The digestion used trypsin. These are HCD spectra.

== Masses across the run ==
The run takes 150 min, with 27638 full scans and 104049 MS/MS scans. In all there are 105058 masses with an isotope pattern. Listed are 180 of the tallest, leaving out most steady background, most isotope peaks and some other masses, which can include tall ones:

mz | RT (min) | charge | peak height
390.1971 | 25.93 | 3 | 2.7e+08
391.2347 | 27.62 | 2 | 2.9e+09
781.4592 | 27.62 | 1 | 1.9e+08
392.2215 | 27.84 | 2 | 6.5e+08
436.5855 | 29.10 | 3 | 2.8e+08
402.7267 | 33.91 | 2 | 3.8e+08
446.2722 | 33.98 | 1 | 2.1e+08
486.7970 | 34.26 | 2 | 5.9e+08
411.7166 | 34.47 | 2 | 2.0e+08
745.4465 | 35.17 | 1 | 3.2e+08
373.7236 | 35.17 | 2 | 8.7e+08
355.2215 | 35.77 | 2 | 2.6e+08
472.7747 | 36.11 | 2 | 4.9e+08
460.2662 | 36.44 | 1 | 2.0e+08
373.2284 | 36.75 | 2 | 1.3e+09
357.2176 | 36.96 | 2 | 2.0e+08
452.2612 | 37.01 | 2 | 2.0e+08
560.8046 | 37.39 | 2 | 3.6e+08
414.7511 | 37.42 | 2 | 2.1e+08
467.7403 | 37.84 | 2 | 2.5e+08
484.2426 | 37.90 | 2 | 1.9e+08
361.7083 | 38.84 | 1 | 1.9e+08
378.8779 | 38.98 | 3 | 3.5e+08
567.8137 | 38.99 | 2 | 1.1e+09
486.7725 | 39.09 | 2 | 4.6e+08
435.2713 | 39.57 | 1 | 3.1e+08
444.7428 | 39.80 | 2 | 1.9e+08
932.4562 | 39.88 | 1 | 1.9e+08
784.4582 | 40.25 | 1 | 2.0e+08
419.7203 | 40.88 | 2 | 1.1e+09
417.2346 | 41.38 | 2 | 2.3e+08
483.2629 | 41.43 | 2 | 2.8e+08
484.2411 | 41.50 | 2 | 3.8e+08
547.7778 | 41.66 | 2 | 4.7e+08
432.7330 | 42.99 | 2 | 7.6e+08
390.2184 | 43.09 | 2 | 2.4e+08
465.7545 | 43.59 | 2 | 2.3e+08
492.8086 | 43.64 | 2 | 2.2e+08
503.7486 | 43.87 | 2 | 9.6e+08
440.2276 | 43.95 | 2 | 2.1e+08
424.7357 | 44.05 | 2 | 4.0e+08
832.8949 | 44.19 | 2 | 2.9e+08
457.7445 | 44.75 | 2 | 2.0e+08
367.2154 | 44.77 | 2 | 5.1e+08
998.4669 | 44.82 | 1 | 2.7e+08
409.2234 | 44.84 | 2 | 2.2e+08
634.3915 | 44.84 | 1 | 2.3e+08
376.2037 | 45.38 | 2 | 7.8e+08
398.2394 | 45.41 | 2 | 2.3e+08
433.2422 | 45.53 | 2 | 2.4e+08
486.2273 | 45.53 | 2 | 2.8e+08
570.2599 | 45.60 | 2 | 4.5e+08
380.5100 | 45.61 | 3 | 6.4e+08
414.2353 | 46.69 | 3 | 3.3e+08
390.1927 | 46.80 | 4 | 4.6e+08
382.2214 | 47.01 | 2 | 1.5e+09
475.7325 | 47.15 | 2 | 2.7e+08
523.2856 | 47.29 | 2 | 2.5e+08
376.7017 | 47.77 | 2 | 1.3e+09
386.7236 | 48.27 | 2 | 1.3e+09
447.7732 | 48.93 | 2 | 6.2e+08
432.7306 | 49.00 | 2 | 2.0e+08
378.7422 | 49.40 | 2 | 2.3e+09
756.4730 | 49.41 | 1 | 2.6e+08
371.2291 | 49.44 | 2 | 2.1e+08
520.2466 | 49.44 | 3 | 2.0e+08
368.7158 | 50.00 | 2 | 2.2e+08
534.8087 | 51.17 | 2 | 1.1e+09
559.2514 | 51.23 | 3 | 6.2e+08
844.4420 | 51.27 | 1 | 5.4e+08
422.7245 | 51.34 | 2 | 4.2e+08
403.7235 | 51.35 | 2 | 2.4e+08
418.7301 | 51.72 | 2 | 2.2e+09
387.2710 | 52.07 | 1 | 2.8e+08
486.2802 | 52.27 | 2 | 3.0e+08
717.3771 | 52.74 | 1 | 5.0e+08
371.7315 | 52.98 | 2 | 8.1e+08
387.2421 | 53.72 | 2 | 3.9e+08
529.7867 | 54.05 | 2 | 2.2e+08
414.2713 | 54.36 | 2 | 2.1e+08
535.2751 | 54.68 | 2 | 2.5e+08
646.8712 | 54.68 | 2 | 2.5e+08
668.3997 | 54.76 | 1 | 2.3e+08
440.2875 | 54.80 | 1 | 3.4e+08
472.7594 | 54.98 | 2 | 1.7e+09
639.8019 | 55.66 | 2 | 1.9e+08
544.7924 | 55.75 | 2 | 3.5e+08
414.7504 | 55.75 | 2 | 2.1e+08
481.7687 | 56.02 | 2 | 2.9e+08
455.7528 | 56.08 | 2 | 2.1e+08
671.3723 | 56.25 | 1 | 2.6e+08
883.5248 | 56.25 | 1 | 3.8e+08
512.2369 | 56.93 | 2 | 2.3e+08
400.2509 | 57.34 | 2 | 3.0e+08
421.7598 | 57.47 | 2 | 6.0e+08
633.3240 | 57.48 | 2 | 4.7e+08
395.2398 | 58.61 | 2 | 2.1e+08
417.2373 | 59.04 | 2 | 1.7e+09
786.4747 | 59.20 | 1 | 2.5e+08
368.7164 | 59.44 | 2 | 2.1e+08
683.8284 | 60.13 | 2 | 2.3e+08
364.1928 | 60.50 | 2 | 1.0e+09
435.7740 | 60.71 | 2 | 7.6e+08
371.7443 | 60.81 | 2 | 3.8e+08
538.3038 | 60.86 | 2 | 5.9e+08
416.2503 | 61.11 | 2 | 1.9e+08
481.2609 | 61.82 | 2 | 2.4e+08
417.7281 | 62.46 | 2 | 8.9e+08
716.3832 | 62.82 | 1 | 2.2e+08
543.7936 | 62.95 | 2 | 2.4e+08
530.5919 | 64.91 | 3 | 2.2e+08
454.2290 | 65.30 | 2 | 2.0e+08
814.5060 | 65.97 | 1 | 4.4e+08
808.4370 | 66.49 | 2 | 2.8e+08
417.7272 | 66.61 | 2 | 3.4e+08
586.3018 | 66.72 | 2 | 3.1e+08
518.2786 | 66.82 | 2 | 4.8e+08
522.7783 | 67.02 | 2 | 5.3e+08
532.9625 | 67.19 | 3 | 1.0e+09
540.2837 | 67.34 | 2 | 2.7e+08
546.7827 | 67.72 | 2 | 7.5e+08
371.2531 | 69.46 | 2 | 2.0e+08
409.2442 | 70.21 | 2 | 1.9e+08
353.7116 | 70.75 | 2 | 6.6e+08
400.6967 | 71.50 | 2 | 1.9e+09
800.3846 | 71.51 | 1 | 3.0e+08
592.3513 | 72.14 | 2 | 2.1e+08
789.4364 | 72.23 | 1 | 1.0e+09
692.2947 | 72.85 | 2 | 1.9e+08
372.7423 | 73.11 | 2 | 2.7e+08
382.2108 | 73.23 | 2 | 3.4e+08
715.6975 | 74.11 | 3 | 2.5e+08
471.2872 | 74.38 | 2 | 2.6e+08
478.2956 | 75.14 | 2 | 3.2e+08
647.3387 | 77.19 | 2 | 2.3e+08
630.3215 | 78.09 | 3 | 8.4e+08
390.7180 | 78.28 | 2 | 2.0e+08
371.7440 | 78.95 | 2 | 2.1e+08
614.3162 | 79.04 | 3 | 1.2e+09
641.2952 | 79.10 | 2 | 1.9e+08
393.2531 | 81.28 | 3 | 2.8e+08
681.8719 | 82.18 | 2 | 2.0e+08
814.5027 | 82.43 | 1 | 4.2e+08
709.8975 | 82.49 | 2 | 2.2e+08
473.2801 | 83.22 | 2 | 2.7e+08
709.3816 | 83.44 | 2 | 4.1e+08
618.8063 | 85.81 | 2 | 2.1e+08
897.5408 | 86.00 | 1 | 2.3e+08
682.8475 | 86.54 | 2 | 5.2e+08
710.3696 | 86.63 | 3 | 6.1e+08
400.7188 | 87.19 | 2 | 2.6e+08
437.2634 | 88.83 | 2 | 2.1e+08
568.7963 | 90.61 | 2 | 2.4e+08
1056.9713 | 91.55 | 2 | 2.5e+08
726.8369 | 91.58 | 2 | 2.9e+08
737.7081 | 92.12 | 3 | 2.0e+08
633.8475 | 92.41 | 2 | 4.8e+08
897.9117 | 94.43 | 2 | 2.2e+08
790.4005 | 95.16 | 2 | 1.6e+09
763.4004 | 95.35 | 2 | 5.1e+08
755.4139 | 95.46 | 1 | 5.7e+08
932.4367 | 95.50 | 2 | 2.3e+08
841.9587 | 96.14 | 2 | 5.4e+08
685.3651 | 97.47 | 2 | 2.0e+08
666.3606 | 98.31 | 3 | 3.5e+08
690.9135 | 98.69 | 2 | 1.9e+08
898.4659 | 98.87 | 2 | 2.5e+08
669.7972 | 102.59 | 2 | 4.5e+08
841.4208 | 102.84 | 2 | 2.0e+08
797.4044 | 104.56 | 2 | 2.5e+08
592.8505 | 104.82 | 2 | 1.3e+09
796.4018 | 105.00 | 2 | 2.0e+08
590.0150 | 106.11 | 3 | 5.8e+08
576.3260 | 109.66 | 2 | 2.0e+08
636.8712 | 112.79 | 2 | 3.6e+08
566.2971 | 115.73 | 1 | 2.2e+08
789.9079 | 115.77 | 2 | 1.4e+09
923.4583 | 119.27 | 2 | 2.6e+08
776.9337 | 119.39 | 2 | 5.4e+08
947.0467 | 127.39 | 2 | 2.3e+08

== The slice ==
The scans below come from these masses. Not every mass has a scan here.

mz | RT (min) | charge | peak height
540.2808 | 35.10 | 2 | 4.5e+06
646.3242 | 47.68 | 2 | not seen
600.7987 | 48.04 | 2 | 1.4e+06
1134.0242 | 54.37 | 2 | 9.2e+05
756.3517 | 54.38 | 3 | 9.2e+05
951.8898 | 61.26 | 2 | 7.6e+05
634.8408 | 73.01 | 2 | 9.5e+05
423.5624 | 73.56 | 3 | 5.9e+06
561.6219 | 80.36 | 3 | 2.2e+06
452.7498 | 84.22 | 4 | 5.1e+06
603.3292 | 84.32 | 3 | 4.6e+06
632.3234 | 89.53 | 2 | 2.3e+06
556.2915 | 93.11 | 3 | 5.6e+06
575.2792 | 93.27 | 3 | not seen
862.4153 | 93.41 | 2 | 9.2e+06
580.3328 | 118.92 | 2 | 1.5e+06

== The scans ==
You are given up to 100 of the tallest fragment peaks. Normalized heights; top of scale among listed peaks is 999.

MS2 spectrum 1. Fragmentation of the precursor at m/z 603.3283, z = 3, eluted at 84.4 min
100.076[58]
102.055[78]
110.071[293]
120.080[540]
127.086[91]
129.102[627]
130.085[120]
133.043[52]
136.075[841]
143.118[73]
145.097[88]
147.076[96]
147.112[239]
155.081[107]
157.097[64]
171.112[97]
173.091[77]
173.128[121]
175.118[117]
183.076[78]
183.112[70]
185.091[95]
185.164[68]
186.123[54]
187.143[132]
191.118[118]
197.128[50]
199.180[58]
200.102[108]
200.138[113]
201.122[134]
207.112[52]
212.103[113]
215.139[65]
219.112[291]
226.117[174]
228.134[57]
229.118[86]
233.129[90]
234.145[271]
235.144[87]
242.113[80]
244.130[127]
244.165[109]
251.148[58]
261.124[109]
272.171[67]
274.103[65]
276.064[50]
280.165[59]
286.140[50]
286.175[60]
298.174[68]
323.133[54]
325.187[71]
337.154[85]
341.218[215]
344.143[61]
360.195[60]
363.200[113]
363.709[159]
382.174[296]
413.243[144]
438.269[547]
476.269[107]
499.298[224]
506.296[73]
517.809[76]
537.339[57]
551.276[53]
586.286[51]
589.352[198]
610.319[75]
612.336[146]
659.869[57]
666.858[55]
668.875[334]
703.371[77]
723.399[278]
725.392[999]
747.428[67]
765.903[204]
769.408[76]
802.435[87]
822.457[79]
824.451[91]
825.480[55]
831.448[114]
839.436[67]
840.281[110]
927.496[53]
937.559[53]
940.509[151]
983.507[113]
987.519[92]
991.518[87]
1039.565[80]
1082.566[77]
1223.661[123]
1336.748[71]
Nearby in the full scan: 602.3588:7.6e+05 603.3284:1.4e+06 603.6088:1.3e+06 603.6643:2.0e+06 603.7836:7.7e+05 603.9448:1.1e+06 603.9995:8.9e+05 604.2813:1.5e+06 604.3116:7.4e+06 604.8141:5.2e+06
Annotation:
147.112  y1
234.145  y2
476.269  y4
589.352  y5
363.709  y6^2+
825.480  y7
413.243  y7^2+
940.509  y8
1039.565  y9
1336.748  y12
668.875  y12^2+
229.118  b2
344.143  b3
769.408  b7
983.507  b9
1082.566  b10
610.319  b11^2+
666.858  b12^2+
723.399  b13^2+
831.448  b15^2+
129.102  y1-18
130.085  y1-17
173.091  y3-18^2+
286.175  y5-18^2+
659.869  y12-18^2+
839.436  y15-17^2+
551.276  b5-18
201.122  a2
280.165  int(PSL-18)
298.174  int(PSL)
102.055  immonium E
110.071  immonium H
Candidate: LDDKPSLVDVHLLESK
Reliability: 0.99

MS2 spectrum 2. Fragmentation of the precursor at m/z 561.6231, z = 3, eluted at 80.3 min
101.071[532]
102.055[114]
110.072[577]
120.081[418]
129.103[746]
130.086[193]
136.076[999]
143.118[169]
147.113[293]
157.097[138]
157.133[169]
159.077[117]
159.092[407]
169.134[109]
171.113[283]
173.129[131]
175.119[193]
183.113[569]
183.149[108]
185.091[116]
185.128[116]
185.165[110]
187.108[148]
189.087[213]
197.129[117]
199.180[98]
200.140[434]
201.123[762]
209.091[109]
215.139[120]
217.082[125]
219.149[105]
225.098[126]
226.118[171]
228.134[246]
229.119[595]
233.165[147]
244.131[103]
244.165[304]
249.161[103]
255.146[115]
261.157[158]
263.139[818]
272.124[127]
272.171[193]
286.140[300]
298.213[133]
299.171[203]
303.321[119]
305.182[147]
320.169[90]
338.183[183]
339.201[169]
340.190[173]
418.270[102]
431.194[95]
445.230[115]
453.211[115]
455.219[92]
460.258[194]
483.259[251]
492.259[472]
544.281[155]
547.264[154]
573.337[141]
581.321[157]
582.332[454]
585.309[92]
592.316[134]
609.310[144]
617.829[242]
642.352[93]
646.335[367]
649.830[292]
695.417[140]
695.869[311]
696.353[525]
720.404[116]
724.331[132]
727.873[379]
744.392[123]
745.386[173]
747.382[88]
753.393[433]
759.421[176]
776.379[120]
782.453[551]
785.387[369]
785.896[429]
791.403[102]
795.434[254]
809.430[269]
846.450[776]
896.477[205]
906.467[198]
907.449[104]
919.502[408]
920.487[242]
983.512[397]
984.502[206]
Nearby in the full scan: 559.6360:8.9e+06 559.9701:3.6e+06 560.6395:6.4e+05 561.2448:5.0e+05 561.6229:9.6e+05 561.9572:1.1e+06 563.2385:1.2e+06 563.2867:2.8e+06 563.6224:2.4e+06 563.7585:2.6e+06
Annotation:
175.119  y1
272.171  y2
547.264  y4
646.335  y5
759.421  y6
846.450  y7
983.512  y8
492.259  y8^2+
592.316  y10^2+
649.830  y11^2+
727.873  y13^2+
785.387  y14^2+
229.119  b2
286.140  b3
255.146  y2-17
582.332  y5-64
695.417  y6-64
782.453  y7-64
460.258  y8-64^2+
483.259  y8-18^2+
617.829  y11-64^2+
753.393  y14-64^2+
776.379  y14-18^2+
201.123  a2
272.124  int(DGV)
338.183  int(SLH)
453.211  int(DSLH)
101.071  immonium Q
110.072  immonium H
Candidate: LDGVDSLHSIVQM[Oxidation]PR
Reliability: 0.99

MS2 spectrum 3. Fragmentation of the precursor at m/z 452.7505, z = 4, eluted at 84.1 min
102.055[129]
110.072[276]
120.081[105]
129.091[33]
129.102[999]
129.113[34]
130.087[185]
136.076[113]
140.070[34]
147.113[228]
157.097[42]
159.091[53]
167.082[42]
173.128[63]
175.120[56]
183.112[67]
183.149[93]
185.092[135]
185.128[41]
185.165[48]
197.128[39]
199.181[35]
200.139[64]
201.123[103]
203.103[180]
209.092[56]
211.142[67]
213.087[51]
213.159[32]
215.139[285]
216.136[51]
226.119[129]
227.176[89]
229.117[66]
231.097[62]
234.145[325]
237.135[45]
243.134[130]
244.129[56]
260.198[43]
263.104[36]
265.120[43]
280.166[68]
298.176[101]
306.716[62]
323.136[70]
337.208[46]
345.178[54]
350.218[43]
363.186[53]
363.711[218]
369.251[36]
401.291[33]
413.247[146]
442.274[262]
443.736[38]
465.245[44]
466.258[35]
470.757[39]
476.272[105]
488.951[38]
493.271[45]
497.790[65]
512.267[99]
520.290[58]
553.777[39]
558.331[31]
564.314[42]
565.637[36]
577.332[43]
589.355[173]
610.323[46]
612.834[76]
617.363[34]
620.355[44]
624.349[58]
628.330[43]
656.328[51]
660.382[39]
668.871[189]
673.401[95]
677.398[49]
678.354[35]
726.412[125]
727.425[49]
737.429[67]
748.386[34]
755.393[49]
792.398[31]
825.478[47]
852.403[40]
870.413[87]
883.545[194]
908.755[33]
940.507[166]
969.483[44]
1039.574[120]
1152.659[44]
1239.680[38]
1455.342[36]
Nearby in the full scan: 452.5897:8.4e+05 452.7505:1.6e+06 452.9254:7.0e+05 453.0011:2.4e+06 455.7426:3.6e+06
The same neutral mass as scan 1, at another charge and at about the same time. Recurring here: scan 1's y4, y5, y6^2+, y7, y7^2+, y8, y9 and y12^2+.
Annotation:
147.113  y1
234.145  y2
363.186  y3
476.272  y4
589.355  y5
726.412  y6
363.711  y6^2+
825.478  y7
413.247  y7^2+
940.507  y8
470.757  y8^2+
1039.574  y9
520.290  y9^2+
1152.659  y10
1239.680  y11
620.355  y11^2+
668.871  y12^2+
488.951  y13^3+
565.637  y15^3+
229.117  b2
656.328  b6
610.323  b11^2+
129.102  y1-18
130.087  y1-17
216.136  y2-18
345.178  y3-18
201.123  a2
628.330  a6
280.166  int(PSL-18)
298.176  int(PSL)
350.218  int(VHL)
465.245  int(DVHL)
512.267  int(PSLVD)
102.055  immonium E
110.072  immonium H
Candidate: LDDKPSLVDVHLLESK
Reliability: 0.99

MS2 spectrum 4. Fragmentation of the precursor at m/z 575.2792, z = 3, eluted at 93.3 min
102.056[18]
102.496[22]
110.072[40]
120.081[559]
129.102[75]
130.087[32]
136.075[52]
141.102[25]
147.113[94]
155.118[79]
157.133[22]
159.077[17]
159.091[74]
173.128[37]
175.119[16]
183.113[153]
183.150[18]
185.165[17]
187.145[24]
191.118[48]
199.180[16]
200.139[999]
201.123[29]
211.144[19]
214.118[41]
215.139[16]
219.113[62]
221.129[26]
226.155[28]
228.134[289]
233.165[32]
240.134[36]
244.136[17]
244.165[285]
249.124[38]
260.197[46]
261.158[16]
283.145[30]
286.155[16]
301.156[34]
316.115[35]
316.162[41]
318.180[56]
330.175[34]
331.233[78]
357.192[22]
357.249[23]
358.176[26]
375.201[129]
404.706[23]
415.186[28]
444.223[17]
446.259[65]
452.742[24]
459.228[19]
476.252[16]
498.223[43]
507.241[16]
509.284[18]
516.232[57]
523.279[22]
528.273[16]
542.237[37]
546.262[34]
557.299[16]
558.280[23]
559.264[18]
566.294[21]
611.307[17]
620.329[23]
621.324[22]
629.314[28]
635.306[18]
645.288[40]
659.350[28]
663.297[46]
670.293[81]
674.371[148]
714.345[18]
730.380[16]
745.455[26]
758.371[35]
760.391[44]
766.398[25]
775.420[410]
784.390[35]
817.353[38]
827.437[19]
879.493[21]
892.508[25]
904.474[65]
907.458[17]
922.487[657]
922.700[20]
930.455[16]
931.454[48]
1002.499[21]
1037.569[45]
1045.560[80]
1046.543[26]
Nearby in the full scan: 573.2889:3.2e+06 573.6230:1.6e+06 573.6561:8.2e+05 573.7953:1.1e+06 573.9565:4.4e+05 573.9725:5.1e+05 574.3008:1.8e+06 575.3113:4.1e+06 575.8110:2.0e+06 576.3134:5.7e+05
Annotation:
147.113  y1
261.158  y2
318.180  y3
546.262  y5
659.350  y6
330.175  y6^2+
760.391  y7
907.458  y8
542.237  b4
670.293  b5
817.353  b6
129.102  y1-18
130.087  y1-17
301.156  y3-17
415.186  y4-17
102.056  a1
249.124  a2
110.072  immonium H
120.081  immonium F
Candidate: [Acetyl]-SFHQQFFTLNNGNK
Reliability: 0.99

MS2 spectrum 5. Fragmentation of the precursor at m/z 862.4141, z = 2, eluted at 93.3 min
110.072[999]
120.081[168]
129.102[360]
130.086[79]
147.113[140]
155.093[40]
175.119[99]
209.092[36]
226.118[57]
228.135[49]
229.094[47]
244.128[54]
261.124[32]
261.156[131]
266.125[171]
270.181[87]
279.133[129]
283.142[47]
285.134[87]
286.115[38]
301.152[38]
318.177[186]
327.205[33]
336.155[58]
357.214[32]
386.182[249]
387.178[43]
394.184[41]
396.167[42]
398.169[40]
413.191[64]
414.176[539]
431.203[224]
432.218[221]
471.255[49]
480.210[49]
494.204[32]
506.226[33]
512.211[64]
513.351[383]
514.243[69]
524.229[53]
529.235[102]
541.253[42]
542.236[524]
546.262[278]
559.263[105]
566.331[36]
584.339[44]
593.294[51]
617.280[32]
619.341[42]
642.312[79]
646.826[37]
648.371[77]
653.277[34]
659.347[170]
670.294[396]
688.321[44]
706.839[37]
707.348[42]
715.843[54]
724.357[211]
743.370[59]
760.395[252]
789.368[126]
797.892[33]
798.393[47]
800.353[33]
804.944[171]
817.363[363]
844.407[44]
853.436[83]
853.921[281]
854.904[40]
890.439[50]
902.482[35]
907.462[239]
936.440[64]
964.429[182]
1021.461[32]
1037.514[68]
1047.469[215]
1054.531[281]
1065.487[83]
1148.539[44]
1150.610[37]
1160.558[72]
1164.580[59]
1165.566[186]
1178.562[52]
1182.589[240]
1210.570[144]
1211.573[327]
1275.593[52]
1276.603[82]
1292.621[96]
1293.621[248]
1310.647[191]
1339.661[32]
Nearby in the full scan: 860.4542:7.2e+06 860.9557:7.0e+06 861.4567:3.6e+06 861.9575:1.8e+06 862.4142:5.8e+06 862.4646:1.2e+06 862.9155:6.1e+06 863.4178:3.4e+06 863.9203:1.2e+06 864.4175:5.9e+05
The same neutral mass as scan 4, in a different charge state and at about the same time. Recurring here: that scan's b6, y1, y2, y3, y5, y6, y7 and y8.
Annotation:
147.113  y1
261.156  y2
318.177  y3
432.218  y4
546.262  y5
659.347  y6
760.395  y7
907.462  y8
1054.531  y9
1182.589  y10
1310.647  y11
724.357  y12^2+
797.892  y13^2+
414.176  b3
542.236  b4
670.294  b5
817.363  b6
964.429  b7
1065.487  b8
1178.562  b9
129.102  y1-18
130.086  y1-17
244.128  y2-17
301.152  y3-17
529.235  y5-17
743.370  y7-17
890.439  y8-17
1037.514  y9-17
1164.580  y10-18
1165.566  y10-17
1293.621  y11-17
646.826  y11-18^2+
715.843  y12-17^2+
396.167  b3-18
524.229  b4-18
1047.469  b8-18
1160.558  b9-18
386.182  a3
514.243  a4
789.368  a6
936.440  a7
228.135  int(LN)
229.094  int(NN)
266.125  int(HQ)
285.134  int(FH)
286.115  int(NNG)
394.184  int(HQQ)
413.191  int(FHQ)
541.253  int(FHQQ)
110.072  immonium H
120.081  immonium F
798.393  y13^2+ iso1
Candidate: [Acetyl]-SFHQQFFTLNNGNK
Reliability: 0.99

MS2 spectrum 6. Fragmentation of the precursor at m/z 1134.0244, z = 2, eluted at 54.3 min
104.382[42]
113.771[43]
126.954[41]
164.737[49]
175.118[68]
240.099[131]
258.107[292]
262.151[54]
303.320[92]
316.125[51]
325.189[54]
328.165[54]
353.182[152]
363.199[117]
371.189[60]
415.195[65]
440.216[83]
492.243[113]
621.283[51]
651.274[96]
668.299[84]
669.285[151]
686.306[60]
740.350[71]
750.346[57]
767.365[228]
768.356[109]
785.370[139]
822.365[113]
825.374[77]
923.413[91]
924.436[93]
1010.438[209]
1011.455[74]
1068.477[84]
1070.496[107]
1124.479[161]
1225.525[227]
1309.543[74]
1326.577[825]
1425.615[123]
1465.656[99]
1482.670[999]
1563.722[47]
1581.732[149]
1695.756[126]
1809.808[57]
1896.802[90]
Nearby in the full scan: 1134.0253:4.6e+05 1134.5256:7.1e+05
Annotation:
175.118  y1
262.151  y2
363.199  y3
492.243  y4
621.283  y5
822.365  y7
923.413  y8
1010.438  y9
1124.479  y10
1225.525  y11
1326.577  y12
1482.670  y14
1581.732  y15
1695.756  y16
1809.808  y17
258.107  b2
371.189  b3
686.306  b6
785.370  b7
1309.543  y12-17
1465.656  y14-17
1563.722  y15-18
240.099  b2-18
353.182  b3-18
440.216  b4-18
668.299  b6-18
669.285  b6-17
767.365  b7-18
768.356  b7-17
825.374  b8-17
924.436  b9-17
316.125  int(SNN)
415.195  int(SNNV)
Candidate: EQISNNVGVTTNSTSNEETSR
Reliability: 0.99

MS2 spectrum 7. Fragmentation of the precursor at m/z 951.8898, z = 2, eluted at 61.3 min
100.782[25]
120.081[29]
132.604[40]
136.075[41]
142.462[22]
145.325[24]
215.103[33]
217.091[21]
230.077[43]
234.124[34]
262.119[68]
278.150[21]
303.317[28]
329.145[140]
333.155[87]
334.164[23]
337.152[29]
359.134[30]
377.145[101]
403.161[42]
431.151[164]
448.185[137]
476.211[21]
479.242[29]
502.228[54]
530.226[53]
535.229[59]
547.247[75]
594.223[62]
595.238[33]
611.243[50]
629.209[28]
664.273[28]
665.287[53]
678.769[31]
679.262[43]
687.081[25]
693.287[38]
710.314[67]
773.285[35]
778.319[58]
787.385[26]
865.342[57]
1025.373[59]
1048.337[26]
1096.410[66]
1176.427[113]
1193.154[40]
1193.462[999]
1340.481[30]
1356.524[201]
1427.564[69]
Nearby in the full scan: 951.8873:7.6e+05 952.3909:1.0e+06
Annotation:
535.229  y4
664.273  y5
778.319  y6
865.342  y7
1025.373  y8
1096.410  y9
1193.462  y10
1356.524  y11
678.769  y11^2+
1427.564  y12
215.103  b2
329.145  b3
476.211  b4
547.247  b5
710.314  b6
1176.427  y10-17
530.226  b5-17
693.287  b6-17
230.077  int(DN)
234.124  int(NF-28)
262.119  int(NF)
333.155  int(NFA)
377.145  int(DNF)
448.185  int(DNFA)
120.081  immonium F
136.075  immonium Y
Candidate: VDNFAYPAC[Carbamidomethyl]SNENC[Carbamidomethyl]NK
Reliability: 0.99

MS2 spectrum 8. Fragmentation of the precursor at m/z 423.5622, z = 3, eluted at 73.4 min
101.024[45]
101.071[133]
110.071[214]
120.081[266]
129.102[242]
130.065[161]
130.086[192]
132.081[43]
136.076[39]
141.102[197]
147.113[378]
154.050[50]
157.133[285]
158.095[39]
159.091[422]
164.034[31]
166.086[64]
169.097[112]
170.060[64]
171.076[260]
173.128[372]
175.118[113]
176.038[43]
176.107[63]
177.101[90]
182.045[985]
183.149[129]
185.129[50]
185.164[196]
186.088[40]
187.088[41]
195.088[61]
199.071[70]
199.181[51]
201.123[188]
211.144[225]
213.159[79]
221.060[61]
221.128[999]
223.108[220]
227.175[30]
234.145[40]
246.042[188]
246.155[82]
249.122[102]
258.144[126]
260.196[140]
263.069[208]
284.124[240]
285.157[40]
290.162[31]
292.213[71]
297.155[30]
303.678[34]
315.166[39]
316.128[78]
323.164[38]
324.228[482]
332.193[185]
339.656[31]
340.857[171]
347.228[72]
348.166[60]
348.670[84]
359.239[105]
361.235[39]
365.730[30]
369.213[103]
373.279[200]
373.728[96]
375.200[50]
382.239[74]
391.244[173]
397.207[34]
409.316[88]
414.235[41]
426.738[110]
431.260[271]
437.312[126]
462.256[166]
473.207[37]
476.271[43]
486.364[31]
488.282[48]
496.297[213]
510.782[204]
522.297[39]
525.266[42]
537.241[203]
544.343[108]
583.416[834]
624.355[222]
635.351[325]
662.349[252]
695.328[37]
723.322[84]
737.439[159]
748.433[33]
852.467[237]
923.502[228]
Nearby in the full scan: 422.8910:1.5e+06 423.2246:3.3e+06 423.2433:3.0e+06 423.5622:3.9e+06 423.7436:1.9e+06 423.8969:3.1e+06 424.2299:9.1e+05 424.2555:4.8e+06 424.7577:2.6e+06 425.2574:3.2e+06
Annotation:
175.118  y1
246.155  y2
359.239  y3
496.297  y4
624.355  y5
737.439  y6
852.467  y7
426.738  y7^2+
923.502  y8
462.256  y8^2+
510.782  y9^2+
340.857  y9^3+
249.122  b2
221.128  a2
284.124  int(PAD)
397.207  int(PADI)
525.266  int(PADIQ)
101.071  immonium Q
110.071  immonium H
120.081  immonium F
Candidate: TFPADIQHLAR
Reliability: 0.99

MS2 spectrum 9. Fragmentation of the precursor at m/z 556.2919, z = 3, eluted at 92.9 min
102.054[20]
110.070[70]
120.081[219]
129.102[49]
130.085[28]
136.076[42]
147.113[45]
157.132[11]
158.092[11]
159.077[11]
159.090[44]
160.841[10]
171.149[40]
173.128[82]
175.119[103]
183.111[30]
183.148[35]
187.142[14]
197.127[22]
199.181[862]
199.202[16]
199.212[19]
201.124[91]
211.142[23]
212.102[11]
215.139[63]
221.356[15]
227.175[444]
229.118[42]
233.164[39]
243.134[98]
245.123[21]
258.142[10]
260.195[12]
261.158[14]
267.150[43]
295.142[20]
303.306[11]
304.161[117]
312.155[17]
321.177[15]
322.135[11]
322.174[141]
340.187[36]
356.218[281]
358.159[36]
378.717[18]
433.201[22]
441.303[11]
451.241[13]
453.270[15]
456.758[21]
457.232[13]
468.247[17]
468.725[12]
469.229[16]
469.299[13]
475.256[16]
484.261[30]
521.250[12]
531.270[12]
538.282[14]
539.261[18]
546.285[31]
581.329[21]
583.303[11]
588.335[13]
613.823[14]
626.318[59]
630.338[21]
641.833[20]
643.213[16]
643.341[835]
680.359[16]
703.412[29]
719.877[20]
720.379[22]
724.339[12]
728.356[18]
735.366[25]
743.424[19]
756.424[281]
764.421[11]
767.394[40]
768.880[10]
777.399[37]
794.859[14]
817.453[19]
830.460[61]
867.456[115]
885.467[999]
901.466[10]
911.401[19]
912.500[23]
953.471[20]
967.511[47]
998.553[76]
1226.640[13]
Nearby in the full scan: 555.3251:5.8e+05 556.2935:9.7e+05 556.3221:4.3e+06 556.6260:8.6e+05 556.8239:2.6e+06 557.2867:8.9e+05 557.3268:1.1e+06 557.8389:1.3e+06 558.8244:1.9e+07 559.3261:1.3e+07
Relative to scan 2, the neutral mass is about 15.99 Da lighter. The peaks in common include scan 2's b2 and y1. Shifted by that mass: that scan's y4 to 531.270, y5 to 630.338, y6 to 743.424, y7 to 830.460, y8 to 967.511.
Annotation:
175.119  y1
531.270  y4
630.338  y5
743.424  y6
830.460  y7
967.511  y8
484.261  y8^2+
641.833  y11^2+
719.877  y13^2+
777.399  y14^2+
229.118  b2
158.092  y1-17
475.256  y8-18^2+
768.880  y14-17^2+
201.124  a2
258.142  a3
110.070  immonium H
720.379  y13^2+ iso1
Candidate: LDGVDSLHSIVQMPR
Reliability: 0.90

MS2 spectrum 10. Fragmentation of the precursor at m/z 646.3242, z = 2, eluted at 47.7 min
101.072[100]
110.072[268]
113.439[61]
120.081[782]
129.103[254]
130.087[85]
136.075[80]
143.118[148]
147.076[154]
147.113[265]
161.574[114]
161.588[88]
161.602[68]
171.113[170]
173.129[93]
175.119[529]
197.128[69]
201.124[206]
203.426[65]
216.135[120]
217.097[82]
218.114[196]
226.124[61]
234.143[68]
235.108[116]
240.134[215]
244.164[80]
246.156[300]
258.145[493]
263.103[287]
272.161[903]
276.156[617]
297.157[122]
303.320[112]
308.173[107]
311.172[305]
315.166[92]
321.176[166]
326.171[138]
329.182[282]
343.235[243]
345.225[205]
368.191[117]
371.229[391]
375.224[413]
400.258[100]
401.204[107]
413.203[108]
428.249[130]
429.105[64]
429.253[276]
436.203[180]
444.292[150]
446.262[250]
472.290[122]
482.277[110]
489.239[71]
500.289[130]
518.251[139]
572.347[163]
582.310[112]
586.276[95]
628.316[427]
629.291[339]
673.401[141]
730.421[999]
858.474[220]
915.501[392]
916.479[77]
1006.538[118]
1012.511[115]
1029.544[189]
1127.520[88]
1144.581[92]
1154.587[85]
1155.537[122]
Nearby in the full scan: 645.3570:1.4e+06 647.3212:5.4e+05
Annotation:
175.119  y1
246.156  y2
345.225  y3
444.292  y4
572.347  y5
673.401  y6
730.421  y7
858.474  y8
915.501  y9
1029.544  y10
1144.581  y11
263.103  b2
1012.511  y10-17
235.108  a2
311.172  int(TQV-18)
329.182  int(TQV)
428.249  int(TQVV)
101.072  immonium Q
120.081  immonium F
Candidate: FDNGQGTQVVAR
Reliability: 0.99

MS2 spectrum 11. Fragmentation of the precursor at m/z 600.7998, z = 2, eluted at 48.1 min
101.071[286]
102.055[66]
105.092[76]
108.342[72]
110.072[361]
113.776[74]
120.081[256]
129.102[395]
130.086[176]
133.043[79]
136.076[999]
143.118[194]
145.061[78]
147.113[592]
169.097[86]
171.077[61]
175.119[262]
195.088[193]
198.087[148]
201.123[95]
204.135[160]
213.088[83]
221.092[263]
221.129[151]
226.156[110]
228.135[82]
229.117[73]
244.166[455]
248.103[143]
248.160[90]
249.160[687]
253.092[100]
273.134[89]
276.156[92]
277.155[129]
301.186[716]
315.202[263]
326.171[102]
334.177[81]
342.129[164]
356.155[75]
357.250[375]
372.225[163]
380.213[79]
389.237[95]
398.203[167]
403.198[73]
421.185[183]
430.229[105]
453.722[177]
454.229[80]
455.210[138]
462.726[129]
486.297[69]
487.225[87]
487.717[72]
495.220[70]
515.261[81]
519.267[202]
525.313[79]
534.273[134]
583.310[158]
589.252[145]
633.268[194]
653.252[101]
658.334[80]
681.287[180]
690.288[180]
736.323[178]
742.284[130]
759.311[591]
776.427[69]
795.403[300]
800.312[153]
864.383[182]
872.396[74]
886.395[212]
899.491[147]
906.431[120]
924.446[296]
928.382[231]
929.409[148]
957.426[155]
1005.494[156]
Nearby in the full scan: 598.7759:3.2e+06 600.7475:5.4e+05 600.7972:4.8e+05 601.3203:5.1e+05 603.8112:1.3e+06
Annotation:
147.113  y1
244.166  y2
315.202  y3
430.229  y4
795.403  y7
398.203  y7^2+
924.446  y8
462.726  y8^2+
519.267  y9^2+
277.155  b2
886.395  b7
957.426  b8
129.102  y1-18
130.086  y1-17
226.156  y2-18
906.431  y8-18
453.722  y8-18^2+
249.160  a2
495.220  int(LEHD)
102.055  immonium E
110.072  immonium H
136.076  immonium Y
Candidate: YLEHDIDAPK
Reliability: 0.99

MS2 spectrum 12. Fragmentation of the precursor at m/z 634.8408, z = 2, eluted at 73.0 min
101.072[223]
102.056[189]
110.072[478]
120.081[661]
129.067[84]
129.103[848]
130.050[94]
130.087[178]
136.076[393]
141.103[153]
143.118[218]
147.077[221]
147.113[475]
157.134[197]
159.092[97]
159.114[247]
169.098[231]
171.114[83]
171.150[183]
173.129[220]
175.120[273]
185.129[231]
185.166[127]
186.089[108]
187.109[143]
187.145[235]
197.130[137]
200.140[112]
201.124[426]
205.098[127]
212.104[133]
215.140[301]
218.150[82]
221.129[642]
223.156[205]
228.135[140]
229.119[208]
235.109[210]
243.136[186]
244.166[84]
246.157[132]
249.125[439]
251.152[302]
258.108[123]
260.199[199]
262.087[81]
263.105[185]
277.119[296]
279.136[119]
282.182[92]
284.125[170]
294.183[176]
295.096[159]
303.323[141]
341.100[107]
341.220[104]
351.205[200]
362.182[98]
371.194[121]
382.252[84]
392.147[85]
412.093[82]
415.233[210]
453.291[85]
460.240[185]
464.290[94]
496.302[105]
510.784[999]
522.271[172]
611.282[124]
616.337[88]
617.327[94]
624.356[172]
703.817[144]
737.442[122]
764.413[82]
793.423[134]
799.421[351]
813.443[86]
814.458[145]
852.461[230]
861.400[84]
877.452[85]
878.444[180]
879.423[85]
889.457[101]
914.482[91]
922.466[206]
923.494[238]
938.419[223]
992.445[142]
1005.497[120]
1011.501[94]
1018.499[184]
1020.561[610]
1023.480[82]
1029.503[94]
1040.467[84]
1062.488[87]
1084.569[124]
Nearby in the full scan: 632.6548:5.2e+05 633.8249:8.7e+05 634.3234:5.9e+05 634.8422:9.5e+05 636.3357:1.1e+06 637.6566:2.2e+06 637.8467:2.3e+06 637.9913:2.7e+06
Same neutral mass as scan 8, at another charge and at about the same time. Recurring here: that scan's y1, y2, y4, y5, y6, y7, y8 and y9^2+.
Annotation:
175.120  y1
246.157  y2
496.302  y4
624.356  y5
737.442  y6
852.461  y7
923.494  y8
1020.561  y9
510.784  y9^2+
249.125  b2
221.129  a2
284.125  int(PAD)
101.072  immonium Q
110.072  immonium H
120.081  immonium F
Candidate: TFPADIQHLAR
Reliability: 0.99

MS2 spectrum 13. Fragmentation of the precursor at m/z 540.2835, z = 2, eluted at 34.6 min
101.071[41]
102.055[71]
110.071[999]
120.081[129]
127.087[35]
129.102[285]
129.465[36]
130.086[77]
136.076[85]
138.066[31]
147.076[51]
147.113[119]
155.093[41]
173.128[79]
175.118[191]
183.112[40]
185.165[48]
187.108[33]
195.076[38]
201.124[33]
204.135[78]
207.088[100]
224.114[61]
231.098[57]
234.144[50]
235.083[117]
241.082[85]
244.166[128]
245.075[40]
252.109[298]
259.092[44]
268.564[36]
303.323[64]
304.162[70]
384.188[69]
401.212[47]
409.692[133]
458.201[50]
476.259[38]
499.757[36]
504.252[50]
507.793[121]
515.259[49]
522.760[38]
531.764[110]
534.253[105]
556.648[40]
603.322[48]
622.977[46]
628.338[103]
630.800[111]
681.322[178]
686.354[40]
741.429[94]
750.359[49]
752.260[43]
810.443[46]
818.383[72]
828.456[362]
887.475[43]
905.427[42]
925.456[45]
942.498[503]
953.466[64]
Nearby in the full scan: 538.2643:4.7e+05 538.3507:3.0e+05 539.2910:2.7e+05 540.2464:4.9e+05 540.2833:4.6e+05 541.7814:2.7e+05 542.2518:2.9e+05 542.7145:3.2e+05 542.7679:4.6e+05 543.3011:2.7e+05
Annotation:
175.118  y1
304.162  y2
401.212  y3
515.259  y4
628.338  y5
741.429  y6
828.456  y7
942.498  y8
252.109  b2
384.188  y3-17
810.443  y7-18
235.083  b2-17
224.114  a2
531.764  prec-17^2+
173.128  int(SI-28)
183.112  int(SI-18)
201.124  int(SI)
102.055  immonium E
110.071  immonium H
Candidate: HNSIINPER
Reliability: 0.99

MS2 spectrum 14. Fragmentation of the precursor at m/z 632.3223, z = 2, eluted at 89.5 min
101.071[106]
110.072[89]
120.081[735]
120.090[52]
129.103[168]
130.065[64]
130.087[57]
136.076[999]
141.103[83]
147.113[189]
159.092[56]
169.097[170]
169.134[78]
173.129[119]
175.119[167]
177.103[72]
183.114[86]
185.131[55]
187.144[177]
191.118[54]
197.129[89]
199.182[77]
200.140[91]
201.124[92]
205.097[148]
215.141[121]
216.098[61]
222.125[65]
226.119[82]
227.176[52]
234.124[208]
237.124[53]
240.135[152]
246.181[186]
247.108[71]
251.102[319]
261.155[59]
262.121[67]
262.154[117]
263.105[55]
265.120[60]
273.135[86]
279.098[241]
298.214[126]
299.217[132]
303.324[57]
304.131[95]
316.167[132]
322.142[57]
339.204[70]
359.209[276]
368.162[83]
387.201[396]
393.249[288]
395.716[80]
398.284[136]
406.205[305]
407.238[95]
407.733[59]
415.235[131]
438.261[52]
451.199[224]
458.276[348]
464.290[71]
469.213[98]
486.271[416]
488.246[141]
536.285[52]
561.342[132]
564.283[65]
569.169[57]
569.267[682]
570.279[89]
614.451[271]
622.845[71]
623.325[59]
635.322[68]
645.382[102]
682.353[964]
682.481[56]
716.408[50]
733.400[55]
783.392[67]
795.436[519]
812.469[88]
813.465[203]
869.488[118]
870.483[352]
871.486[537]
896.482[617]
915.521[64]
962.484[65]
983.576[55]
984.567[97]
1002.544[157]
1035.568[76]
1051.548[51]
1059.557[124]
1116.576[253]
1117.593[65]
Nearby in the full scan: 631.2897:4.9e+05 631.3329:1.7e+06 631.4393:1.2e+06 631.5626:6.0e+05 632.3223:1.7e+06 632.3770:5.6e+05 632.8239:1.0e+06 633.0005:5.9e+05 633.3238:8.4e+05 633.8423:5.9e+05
Annotation:
175.119  y1
262.154  y2
406.205  y4
569.267  y5
682.353  y6
795.436  y7
896.482  y8
1059.557  y9
1116.576  y10
205.097  b2
368.162  b3
469.213  b4
451.199  b4-18
564.283  b5-18
177.103  a2
623.325  prec-18^2+
304.131  int(GYT-18)
322.142  int(GYT)
120.081  immonium F
136.076  immonium Y
Candidate: FGYTILYGSSR
Reliability: 0.99

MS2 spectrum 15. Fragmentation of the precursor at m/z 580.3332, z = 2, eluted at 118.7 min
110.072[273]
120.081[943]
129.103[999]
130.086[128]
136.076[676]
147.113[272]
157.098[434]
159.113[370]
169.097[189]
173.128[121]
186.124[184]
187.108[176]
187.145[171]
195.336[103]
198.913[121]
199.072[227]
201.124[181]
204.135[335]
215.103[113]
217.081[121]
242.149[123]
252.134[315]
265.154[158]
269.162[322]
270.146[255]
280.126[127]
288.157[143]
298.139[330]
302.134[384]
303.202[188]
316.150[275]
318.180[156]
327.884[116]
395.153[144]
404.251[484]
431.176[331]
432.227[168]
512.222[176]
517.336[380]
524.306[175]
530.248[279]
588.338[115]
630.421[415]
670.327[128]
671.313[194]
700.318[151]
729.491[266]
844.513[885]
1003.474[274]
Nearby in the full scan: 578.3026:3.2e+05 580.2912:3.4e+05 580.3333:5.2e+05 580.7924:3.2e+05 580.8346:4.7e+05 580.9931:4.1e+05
Annotation:
147.113  y1
204.135  y2
303.202  y3
404.251  y4
517.336  y5
630.421  y6
729.491  y7
844.513  y8
217.081  b2
316.150  b3
431.176  b4
530.248  b5
129.103  y1-18
130.086  y1-17
186.124  y2-18
187.108  y2-17
199.072  b2-18
298.139  b3-18
288.157  a3
302.134  int(SVD)
Candidate: [Acetyl]-SSVDVLLTVGK
Reliability: 0.99

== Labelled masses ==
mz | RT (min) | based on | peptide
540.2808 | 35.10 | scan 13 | HNSIINPER
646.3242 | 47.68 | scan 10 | FDNGQGTQVVAR
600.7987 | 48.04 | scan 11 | YLEHDIDAPK
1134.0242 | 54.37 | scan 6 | EQISNNVGVTTNSTSNEETSR
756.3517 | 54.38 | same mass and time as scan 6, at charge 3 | EQISNNVGVTTNSTSNEETSR
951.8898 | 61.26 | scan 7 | VDNFAYPAC[Carbamidomethyl]SNENC[Carbamidomethyl]NK
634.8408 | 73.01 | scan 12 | TFPADIQHLAR
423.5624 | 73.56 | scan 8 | TFPADIQHLAR
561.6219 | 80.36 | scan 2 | LDGVDSLHSIVQM[Oxidation]PR
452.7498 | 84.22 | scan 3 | LDDKPSLVDVHLLESK
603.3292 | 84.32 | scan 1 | LDDKPSLVDVHLLESK
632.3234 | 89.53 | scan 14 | FGYTILYGSSR
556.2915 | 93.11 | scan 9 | LDGVDSLHSIVQMPR
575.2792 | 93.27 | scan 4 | [Acetyl]-SFHQQFFTLNNGNK
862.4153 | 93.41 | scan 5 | [Acetyl]-SFHQQFFTLNNGNK
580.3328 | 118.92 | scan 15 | [Acetyl]-SSVDVLLTVGK